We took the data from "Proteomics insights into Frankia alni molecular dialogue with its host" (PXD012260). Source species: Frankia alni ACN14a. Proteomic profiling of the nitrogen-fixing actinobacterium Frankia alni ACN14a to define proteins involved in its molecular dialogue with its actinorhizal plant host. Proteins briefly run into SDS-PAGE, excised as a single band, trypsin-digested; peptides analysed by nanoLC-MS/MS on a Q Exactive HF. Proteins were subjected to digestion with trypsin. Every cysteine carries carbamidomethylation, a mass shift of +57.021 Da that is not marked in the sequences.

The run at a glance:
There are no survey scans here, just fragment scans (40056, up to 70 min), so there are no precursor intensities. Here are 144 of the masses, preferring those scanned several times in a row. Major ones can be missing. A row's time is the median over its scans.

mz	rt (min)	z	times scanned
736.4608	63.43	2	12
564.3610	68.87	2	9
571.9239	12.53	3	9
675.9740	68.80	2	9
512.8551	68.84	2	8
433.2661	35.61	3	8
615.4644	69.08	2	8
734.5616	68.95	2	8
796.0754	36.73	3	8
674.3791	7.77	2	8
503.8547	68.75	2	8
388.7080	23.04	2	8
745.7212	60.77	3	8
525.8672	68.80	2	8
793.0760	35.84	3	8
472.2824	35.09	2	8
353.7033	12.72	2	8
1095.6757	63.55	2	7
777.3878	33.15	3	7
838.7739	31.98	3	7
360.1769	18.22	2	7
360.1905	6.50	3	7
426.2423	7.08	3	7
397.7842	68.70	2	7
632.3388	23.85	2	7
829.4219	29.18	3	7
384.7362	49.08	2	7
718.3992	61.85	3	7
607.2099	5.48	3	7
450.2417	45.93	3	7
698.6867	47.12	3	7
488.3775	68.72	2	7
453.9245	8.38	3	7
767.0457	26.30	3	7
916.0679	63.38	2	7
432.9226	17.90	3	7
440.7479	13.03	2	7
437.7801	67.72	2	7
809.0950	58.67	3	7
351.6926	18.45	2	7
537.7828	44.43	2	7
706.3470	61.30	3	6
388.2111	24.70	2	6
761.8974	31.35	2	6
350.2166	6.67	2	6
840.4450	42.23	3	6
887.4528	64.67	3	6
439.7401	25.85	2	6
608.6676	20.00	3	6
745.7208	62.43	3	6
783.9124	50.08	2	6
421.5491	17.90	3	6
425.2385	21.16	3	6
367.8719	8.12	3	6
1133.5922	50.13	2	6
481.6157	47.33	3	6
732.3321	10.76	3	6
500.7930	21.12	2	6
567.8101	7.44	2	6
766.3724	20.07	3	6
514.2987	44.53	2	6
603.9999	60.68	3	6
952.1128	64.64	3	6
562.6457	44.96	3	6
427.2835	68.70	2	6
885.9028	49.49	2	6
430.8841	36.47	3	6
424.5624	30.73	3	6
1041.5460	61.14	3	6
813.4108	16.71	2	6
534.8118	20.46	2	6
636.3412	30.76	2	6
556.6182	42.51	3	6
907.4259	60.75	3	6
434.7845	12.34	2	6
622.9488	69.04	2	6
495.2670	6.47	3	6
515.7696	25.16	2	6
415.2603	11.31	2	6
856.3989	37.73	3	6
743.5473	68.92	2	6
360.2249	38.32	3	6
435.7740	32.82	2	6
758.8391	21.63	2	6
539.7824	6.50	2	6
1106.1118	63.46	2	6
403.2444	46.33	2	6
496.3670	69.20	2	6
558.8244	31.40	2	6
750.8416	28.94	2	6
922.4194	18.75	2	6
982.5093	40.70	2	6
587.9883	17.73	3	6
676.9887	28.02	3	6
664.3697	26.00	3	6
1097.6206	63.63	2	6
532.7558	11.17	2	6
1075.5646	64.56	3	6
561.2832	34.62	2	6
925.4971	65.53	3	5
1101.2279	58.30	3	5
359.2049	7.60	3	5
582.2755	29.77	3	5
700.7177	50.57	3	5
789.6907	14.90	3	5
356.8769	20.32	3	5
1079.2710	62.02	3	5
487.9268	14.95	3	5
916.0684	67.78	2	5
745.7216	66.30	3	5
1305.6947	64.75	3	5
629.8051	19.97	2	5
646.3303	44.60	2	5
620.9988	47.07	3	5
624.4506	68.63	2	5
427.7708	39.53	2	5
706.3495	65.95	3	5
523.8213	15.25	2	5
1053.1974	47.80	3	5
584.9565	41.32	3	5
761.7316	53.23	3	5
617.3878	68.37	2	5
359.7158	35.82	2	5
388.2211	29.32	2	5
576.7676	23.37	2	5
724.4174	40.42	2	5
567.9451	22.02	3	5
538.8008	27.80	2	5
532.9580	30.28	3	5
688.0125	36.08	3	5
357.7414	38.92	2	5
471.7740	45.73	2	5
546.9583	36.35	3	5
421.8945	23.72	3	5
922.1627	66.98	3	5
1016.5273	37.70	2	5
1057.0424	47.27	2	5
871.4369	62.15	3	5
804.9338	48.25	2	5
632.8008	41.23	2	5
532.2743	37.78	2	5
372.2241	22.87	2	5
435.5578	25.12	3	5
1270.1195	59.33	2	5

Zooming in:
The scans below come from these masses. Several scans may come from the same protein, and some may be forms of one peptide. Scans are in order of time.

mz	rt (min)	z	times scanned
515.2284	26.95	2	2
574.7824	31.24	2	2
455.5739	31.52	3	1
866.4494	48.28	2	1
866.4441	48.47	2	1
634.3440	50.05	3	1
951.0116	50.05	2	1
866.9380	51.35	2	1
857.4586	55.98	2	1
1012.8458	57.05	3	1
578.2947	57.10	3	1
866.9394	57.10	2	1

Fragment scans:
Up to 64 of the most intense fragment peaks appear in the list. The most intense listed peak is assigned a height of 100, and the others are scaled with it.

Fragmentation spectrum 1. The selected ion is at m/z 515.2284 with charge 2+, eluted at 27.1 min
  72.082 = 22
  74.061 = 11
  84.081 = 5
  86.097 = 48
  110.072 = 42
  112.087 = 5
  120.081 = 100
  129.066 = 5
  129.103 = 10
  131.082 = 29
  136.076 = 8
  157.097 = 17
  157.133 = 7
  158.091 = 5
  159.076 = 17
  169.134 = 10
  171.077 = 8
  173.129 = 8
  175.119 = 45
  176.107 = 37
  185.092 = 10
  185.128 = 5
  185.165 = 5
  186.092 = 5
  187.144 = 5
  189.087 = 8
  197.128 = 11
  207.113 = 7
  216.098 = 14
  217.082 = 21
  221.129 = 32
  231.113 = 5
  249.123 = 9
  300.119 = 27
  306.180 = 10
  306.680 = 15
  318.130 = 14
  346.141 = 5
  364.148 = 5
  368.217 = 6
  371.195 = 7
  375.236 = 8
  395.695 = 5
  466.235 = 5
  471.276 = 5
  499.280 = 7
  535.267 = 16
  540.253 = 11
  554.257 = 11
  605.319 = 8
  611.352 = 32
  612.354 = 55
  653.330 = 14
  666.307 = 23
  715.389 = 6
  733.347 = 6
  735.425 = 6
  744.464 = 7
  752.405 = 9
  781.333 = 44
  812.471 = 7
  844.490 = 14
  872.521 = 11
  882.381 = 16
Leading candidate: FTDMCTVR [99%]
Fragment matches:
Imm-F	120.081
y1	175.119
y6	781.333
a2	221.129
y5	666.307
Imm-V	72.082
y7	882.381
y4	535.267
Imm-T	74.061
b2	249.123
y3	375.236
b2-H2O	231.113
b3-H2O	346.141
y1-NH3	158.091
Imm-R-NH3	112.087
b3	364.148
Probable co-eluting peptide: GRPNDLVHVYTDR (3+, m/z 514.60): b5 540.253, y4 554.257, y5 653.330, b7 752.405

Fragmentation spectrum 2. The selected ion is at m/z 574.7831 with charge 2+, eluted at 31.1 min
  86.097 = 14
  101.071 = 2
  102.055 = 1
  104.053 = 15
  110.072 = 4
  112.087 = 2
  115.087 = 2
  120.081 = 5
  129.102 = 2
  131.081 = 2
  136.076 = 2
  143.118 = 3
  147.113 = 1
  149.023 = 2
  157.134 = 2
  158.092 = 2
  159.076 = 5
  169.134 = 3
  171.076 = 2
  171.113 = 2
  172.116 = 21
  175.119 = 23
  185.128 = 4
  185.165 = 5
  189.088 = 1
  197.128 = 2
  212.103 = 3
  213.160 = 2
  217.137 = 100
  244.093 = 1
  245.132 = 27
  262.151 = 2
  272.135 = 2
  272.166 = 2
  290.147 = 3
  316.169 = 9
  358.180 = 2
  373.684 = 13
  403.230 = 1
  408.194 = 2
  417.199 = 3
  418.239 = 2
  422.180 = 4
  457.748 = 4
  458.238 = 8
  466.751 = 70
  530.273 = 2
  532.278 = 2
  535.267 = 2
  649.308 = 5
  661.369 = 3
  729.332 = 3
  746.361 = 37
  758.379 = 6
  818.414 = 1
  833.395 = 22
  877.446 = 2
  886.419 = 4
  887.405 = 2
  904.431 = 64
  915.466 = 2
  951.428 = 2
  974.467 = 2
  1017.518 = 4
Leading candidate: MIASPNLCSR [99%]
Fragment matches:
a2	217.137
y8	904.431
y6	746.361
b2	245.132
y1	175.119
y7	833.395
Imm-M	104.053
Imm-L/I	86.097
y6 2+	373.684
b3	316.169
y5	649.308
int AS	159.076
y8-H2O	886.419
y9	1017.518
y3	422.180
int IA	185.128
y7 2+	417.199
y6-NH3	729.332
int PN	212.103
int IA-CO	157.134
y4	535.267
b8	887.405
Imm-R-NH3	112.087
y7-H2O 2+	408.194
y2	262.151
y1-NH3	158.092
int AS-CO	131.081

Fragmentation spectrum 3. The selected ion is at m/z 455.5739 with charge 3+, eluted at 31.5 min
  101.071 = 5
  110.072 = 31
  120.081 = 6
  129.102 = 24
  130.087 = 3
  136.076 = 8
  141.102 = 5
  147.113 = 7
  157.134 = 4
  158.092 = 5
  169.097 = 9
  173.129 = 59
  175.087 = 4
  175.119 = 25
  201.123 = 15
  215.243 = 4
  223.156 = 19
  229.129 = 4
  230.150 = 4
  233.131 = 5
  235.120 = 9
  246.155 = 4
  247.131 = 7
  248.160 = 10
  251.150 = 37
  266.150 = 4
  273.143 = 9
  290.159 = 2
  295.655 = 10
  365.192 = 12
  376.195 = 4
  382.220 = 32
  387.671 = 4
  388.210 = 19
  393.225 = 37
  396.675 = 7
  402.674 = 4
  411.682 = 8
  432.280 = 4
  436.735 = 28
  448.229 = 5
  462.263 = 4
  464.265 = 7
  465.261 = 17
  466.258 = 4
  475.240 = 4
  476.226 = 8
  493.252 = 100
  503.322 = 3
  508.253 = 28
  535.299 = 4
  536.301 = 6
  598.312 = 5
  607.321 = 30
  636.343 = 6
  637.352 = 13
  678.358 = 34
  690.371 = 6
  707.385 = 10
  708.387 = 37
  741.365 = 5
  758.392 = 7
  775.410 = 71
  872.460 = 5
Leading candidate: HLGGQPPAVDFAR [99%]
Fragment matches:
b5	493.252
y7	775.410
y3	393.225
b2	251.150
y6	678.358
Imm-H	110.072
y5	607.321
y4	508.253
y8 2+	436.735
y1	175.119
a2	223.156
y7 2+	388.210
b4	365.192
b6 2+	295.655
int PA	169.097
b5-NH3	476.226
b8	758.392
b5 2+	247.131
Imm-F	120.081
y8	872.460
y1-NH3	158.092
Imm-Q	101.071
int PA-CO	141.102
b8-NH3	741.365
y2	246.155
b5-H2O	475.240
y3-NH3	376.195
y2-NH3	229.129
int PPA	266.150
b3-H2O	290.159
Probable co-eluting peptide: SIATAAAFR (2+, m/z 454.25): b2 201.123, y4 464.265, y5 535.299, y6 636.343, y7 707.385

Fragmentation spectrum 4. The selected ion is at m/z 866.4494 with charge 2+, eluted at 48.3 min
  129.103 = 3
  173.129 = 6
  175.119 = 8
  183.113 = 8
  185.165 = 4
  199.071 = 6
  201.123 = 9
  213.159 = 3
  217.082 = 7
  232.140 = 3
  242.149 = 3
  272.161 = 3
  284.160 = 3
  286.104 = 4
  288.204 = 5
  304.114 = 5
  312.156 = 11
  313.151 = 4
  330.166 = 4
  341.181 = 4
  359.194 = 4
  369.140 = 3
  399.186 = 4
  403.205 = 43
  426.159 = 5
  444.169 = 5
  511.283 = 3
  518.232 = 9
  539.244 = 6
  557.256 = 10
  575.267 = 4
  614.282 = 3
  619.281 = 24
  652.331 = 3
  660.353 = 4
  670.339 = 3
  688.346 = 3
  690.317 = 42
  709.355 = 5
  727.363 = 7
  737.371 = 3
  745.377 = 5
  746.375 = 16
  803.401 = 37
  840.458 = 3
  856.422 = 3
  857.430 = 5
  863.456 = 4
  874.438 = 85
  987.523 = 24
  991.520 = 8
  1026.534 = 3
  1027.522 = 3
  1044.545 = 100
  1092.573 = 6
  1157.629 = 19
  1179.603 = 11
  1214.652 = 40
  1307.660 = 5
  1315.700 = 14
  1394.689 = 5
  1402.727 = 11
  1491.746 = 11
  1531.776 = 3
Leading candidate: LSESTGLGIALATDGNGR [99%]
Fragment matches:
y11	1044.545
y9	874.438
y4	403.205
y7	690.317
y8	803.401
y6	619.281
y10	987.523
y12	1157.629
y14	1315.700
b3-H2O	312.156
y15	1402.727
b6-H2O	557.256
b2	201.123
y5	518.232
b2-H2O	183.113
y1	175.119
int SE	217.082
b8-H2O	727.363
int SE-H2O	199.071
a2	173.129
int SES	304.114
b8	745.377
b6	575.267
int SES-H2O	286.104
b4-H2O	399.186
b3	330.166
int STGL	359.194
a7	660.353
y9-H2O	856.422
y11-NH3	1027.522
int TGL	272.161
y2	232.140
b7	688.346
b7-H2O	670.339
y11-H2O	1026.534
y16	1531.776
Probable co-eluting peptide: AAVPSGASTGAFEAVELR (2+, m/z 866.95): b3 242.149, y2 288.204, y9 991.520, y10 1092.573, y11 1179.603, y13 1307.660, y14 1394.689, y15 1491.746

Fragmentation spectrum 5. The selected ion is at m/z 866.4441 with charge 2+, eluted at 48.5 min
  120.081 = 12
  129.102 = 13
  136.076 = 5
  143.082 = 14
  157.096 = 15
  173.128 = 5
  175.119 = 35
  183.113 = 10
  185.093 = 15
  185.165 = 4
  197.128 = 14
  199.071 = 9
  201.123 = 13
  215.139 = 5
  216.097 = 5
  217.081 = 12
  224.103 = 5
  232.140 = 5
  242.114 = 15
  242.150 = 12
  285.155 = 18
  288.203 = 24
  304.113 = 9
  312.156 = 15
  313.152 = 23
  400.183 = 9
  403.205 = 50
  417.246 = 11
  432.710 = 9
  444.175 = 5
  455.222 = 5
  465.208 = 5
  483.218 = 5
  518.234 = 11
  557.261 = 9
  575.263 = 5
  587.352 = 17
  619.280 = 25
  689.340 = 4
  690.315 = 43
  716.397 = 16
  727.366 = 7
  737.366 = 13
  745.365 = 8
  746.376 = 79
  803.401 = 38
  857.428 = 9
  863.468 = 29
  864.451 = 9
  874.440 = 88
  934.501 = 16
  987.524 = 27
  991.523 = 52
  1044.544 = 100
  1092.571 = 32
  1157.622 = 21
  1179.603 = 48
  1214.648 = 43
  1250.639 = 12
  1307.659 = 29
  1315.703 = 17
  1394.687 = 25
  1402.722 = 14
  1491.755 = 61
Same precursor as scan 4 and at about the same time. Shared peaks include that scan's y7, y8, y9, y10, y11, y12, y14 and y15.
Leading candidate: LSESTGLGIALATDGNGR [99%]
Fragment matches:
y11	1044.544
y9	874.440
y4	403.205
y7	690.315
b13	1214.648
y8	803.401
y1	175.119
y10	987.524
y6	619.280
y12	1157.622
y14	1315.703
b3-H2O	312.156
y15	1402.722
b2	201.123
int SE	217.081
y5	518.234
b2-H2O	183.113
b6-H2O	557.261
precursor-H2O 2+	857.428
int SE-H2O	199.071
int SES	304.113
b8	745.365
b8-H2O	727.366
y2	232.140
a2	173.128
b6	575.263
Probable co-eluting peptide: AAVPSGASTGAFEAVELR (2+, m/z 866.95): b2 143.082, b3 242.150, y2 288.203, y3 417.246, y5 587.352, y6 716.397, y7 863.468, y8 934.501, y9 991.523, y10 1092.571, y11 1179.603, y12 1250.639, y13 1307.659, y14 1394.687

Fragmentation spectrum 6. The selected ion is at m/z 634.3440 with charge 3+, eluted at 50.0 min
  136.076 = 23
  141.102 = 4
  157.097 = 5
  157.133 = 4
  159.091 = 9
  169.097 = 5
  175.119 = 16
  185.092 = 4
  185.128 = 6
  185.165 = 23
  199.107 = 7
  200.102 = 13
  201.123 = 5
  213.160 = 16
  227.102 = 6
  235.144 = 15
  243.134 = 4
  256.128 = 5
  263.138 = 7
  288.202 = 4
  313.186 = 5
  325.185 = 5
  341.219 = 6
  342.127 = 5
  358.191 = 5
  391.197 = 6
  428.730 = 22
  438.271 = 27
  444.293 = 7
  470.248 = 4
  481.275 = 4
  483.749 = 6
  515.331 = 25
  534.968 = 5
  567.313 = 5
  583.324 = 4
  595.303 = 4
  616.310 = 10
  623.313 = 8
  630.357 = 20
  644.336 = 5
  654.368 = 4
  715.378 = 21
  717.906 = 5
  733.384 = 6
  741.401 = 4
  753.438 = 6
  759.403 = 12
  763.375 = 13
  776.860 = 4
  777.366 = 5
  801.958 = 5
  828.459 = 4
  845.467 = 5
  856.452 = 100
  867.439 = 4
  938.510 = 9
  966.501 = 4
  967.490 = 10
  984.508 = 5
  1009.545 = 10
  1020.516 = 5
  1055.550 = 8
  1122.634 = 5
Leading candidate: YVQAATVLAQPEDAGVLR [99%]
Fragment matches:
y8	856.452
y5	515.331
Imm-Y	136.076
int VL-CO	185.165
y8 2+	428.730
b7-H2O	715.378
y6	630.357
int VL	213.160
y1	175.119
a2	235.144
int QA	200.102
y7	759.403
y9-NH3	967.490
b6-H2O	616.310
y10	1055.550
y4	444.293
int PE-CO	199.107
b2	263.138
b7	733.384
int AGVL	341.219
y9-H2O 2+	483.749
int PE	227.102
int LA	185.128
b3	391.197
y9	984.508
int TV	201.123
int PED	342.127
int LAQ	313.186
int GV	157.097
y2	288.202
b8-H2O	828.459
int LA-CO	157.133
y9-H2O	966.501

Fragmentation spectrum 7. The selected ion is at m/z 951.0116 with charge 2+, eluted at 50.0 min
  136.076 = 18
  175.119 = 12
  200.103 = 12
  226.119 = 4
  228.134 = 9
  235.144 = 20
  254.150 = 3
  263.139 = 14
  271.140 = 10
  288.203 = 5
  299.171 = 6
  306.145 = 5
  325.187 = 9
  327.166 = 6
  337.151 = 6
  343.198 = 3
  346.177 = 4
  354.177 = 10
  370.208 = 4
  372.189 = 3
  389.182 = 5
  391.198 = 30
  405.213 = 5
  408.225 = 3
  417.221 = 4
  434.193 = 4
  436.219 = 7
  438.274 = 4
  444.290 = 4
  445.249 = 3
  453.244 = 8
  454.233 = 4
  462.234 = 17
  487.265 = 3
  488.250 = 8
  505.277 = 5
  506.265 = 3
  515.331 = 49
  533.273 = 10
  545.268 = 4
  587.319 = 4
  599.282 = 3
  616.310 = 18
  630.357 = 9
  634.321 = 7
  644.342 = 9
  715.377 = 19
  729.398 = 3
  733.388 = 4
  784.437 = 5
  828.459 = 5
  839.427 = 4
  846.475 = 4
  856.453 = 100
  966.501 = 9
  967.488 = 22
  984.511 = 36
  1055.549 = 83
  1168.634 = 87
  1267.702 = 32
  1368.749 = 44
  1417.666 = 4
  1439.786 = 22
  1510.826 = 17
Same neutral mass as scan 6, in a different charge state and at about the same time. Shared peaks include that scan's y1, y2, y4, y5, y6, y8, y9 and y10.
Leading candidate: YVQAATVLAQPEDAGVLR [99%]
Fragment matches:
y8	856.453
y11	1168.634
y10	1055.549
y5	515.331
y13	1368.749
y9	984.511
y12	1267.702
b3	391.198
y14	1439.786
y9-NH3	967.488
a2	235.144
b7-H2O	715.377
Imm-Y	136.076
b6-H2O	616.310
b4	462.234
y15	1510.826
b2	263.139
y1	175.119
int QA	200.103
b5	533.273
int QAA	271.140
int VQ	228.134
y9-H2O	966.501
y6	630.357
b6	634.321
int VQA	299.171
a5	505.277
y2	288.203
b8-H2O	828.459
y4	444.290
b7	733.388
y8-NH3	839.427
int QP	226.119
int VQAA	370.208
b8	846.475
int AATV	343.198
int QAAT	372.189

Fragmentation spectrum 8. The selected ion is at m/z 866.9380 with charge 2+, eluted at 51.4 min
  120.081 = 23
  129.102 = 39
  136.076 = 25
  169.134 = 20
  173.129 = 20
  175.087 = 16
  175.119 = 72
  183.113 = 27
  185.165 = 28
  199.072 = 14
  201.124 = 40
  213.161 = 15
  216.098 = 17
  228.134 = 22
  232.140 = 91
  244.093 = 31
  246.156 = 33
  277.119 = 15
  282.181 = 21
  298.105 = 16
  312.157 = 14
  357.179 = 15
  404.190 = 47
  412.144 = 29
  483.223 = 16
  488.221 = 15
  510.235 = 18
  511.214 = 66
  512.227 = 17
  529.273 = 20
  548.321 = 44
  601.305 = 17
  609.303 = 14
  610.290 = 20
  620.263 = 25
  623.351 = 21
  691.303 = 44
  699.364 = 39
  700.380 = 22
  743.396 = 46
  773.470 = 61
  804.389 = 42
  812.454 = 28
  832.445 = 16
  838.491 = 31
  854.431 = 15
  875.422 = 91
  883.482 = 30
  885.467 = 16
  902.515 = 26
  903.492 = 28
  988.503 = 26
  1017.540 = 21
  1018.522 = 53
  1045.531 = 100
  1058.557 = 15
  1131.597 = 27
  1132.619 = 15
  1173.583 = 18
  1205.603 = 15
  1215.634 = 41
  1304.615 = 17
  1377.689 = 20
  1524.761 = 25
Against scan 4, the neutral mass is about 0.98 Da heavier. Shared peaks include scan 4's b2, y1 and y2. Shifted by that mass: that scan's y4 to 404.190, y6 to 620.263, y7 to 691.303, y8 to 804.389, y9 to 875.422.
Leading candidate: LSESTGLGIALATDGN(deam)GR [98%]
Fragment matches:
y11	1045.531
y9	875.422
y2	232.140
y1	175.119
y4	404.190
y7	691.303
y8	804.389
y13	1215.634
b2	201.124
b2-H2O	183.113
y10	988.503
y6	620.263
int GLG	228.134
a2	173.129
b3-H2O	312.157

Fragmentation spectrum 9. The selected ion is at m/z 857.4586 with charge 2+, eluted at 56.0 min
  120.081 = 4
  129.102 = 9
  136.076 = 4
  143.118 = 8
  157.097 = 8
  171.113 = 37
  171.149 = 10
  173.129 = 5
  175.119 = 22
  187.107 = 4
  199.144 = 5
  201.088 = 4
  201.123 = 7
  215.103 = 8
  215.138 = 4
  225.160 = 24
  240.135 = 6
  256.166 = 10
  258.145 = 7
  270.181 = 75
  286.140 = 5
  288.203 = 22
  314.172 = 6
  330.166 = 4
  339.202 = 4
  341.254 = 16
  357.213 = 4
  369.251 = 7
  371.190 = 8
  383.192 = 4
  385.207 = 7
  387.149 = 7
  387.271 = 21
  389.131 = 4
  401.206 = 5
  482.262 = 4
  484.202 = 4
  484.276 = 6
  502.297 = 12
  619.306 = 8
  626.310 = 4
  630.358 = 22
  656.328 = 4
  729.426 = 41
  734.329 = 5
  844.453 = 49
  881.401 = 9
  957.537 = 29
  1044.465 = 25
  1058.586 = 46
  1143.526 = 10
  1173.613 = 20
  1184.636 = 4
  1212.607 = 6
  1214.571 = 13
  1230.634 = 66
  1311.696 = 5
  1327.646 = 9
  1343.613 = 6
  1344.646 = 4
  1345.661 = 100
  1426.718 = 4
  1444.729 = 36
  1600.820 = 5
Leading candidate: IGVVDGDTLDVQDVLR [99%]
Fragment matches:
y12	1345.661
b3	270.181
y11	1230.634
y7	844.453
y9	1058.586
y6	729.426
b2	171.113
y13	1444.729
y8	957.537
y5	630.358
y2	288.203
y1	175.119
y3	387.271
y10	1173.613
a4	341.254
y4	502.297
int VV-CO	171.149
int GVV	256.166
int GV-CO	129.102
b13	1327.646
a2	143.118
int GV	157.097
int VD	215.103
int GVVD	371.190
b4	369.251
int VDGD	387.149
int VVD	314.172
b5	484.276
b12	1212.607
int VV	199.144
y15	1600.820
int DTL	330.166
int VD-CO	187.107
int TL	215.138
b7	656.328
b14	1426.718
int DGDT	389.131
Probable co-eluting peptide: AVSLEAVYFDTDDLR (2+, m/z 857.42): b3 258.145, y5 619.306, y6 734.329, y7 881.401, y8 1044.465, y9 1143.526, y10 1214.571, y11 1343.613

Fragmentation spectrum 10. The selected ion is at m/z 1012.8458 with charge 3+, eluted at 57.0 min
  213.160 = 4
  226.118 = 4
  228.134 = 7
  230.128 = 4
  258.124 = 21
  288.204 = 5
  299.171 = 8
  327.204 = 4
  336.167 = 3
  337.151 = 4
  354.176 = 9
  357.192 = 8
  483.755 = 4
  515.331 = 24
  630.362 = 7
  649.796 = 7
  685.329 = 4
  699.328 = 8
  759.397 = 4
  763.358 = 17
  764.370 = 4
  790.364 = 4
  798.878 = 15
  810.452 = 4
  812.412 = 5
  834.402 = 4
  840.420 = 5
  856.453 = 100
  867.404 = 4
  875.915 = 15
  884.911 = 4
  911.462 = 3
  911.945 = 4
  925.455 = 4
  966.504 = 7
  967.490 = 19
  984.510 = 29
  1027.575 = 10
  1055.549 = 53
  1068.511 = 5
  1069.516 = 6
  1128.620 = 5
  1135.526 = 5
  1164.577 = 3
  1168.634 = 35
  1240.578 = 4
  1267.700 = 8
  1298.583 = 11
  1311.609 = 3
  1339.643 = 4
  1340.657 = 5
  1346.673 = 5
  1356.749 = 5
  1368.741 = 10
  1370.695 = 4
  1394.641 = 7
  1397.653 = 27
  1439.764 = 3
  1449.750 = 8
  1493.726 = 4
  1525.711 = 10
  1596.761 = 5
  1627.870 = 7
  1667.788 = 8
Leading candidate: AWVTDQYDRYVQAATVLAQPEDAGVLR picked at isotope +1 [99%]
Fragment matches:
y8	856.453
y10	1055.549
y11	1168.634
y9	984.510
b11	1397.653
y5	515.331
b2	258.124
y9-NH3	967.490
b12 2+	763.358
b13 2+	798.878
b15-H2O 2+	875.915
b10	1298.583
y13	1368.741
b12	1525.711
int VQA	299.171
b14	1667.788
y12	1267.700
b11 2+	699.328
b3	357.192
int VQ	228.134
y6	630.362
y9-H2O	966.504
b10 2+	649.796
b9	1135.526
b13	1596.761
y2	288.204
int VL	213.160
b15 2+	884.911
b13-NH3 2+	790.364
b14 2+	834.402
y9-H2O 2+	483.755
b16-H2O 2+	925.455
y7	759.397
int QP	226.118
a2	230.128

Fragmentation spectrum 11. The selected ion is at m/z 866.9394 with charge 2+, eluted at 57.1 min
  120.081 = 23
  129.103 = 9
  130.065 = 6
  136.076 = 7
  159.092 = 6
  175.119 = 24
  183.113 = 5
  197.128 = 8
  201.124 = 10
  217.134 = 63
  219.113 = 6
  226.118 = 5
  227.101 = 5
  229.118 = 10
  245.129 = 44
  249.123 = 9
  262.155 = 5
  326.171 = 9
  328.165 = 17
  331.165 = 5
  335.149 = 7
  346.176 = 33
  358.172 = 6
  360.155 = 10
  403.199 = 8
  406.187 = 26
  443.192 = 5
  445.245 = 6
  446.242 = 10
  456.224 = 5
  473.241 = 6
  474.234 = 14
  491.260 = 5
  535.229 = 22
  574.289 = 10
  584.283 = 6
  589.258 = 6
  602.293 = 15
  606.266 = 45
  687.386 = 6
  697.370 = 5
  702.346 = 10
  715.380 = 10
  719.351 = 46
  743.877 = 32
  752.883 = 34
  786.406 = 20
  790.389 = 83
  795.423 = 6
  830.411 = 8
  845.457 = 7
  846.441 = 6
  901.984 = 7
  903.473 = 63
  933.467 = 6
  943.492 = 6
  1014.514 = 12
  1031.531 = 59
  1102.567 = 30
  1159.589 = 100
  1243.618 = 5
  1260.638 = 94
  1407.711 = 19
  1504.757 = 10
Leading candidate: LDPFTGAQLALAEACR [99%]
Fragment matches:
y11	1159.589
y12	1260.638
y7	790.389
y8	903.473
int PF-CO	217.134
y9	1031.531
y6	719.351
y5	606.266
int PF	245.129
y14 2+	752.883
int PFT	346.176
y14-H2O 2+	743.877
y10	1102.567
y3	406.187
y1	175.119
Imm-F	120.081
y4	535.229
y13	1407.711
int PFT-H2O	328.165
int PFTGAQ	602.293
int PFTGA	474.234
y14	1504.757
b7	702.346
int DPF	360.155
b5	574.289
b2	229.118
a2	201.124
int FT	249.123
b3	326.171
b8	830.411
int PFTG	403.199
y2	335.149
int TGAQ	358.172
b4	473.241
a4	445.245
b9	943.492
y12-NH3	1243.618

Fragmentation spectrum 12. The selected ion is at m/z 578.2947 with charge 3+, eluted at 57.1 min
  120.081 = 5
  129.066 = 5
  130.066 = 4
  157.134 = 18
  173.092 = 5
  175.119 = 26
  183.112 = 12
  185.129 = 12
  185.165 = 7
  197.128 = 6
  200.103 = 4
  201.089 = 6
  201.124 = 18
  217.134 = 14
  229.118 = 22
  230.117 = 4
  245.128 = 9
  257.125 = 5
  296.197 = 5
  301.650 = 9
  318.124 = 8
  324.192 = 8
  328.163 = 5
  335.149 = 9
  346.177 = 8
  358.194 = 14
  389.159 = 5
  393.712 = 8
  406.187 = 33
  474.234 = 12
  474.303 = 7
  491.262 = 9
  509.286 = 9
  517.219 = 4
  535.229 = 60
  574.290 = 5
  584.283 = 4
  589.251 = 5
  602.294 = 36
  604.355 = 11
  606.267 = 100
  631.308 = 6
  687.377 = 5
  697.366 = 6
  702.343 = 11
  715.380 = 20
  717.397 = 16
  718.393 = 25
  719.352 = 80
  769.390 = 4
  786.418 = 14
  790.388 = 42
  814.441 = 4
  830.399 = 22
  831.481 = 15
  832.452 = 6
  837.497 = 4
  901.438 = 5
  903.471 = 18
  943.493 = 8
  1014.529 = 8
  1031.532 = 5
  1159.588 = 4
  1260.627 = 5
The same neutral mass as scan 11, in a different charge state and at about the same time. Shared peaks include that scan's y4, y5, y6, y7, y8, y9, y11 and y12.
Leading candidate: LDPFTGAQLALAEACR [99%]
Fragment matches:
y5	606.267
y6	719.352
y4	535.229
y7	790.388
int PFTGAQ	602.294
y3	406.187
y1	175.119
b8	830.399
b2	229.118
a2	201.124
int LA-CO	157.134
y8	903.471
int PF-CO	217.134
int LA	185.129
int PFTGA	474.234
b7	702.343
int PF	245.128
y2	335.149
b9	943.493
y2-NH3	318.124
int PFT	346.177
b10	1014.529
int AE	201.089
b6	631.308
int PFT-H2O	328.163
int GAQ	257.125
int GA	129.066
y9	1031.532
y12	1260.627
Imm-F	120.081
b5	574.290
int AE-CO	173.092
y3-NH3	389.159
int AQ	200.103
y4-H2O	517.219
y11	1159.588

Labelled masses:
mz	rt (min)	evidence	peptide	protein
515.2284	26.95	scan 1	FTDMCTVR	purL
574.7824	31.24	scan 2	MIASPNLCSR	purL
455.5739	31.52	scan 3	HLGGQPPAVDFAR	purL
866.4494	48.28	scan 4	LSESTGLGIALATDGNGR	purL
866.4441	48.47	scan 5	LSESTGLGIALATDGNGR	purL
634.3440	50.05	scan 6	YVQAATVLAQPEDAGVLR	purL
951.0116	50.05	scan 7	YVQAATVLAQPEDAGVLR	purL
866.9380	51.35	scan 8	LSESTGLGIALATDGN(deam)GR	purL
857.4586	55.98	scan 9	IGVVDGDTLDVQDVLR	purL
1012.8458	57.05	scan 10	AWVTDQYDRYVQAATVLAQPEDAGVLR picked at isotope +1	purL
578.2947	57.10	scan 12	LDPFTGAQLALAEACR	purL
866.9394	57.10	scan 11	LDPFTGAQLALAEACR	purL

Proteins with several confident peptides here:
- Scans 1, 2, 3, 4, 5, 6, 7, 8, 9, 10, 11 and 12: 8 peptides of Phosphoribosylformylglycinamidine synthase subunit PurL (purL, Q0RB35). These scans cover residues 466-520, 524-539, 655-667, 744-751 and 758-773 of its 795 residues.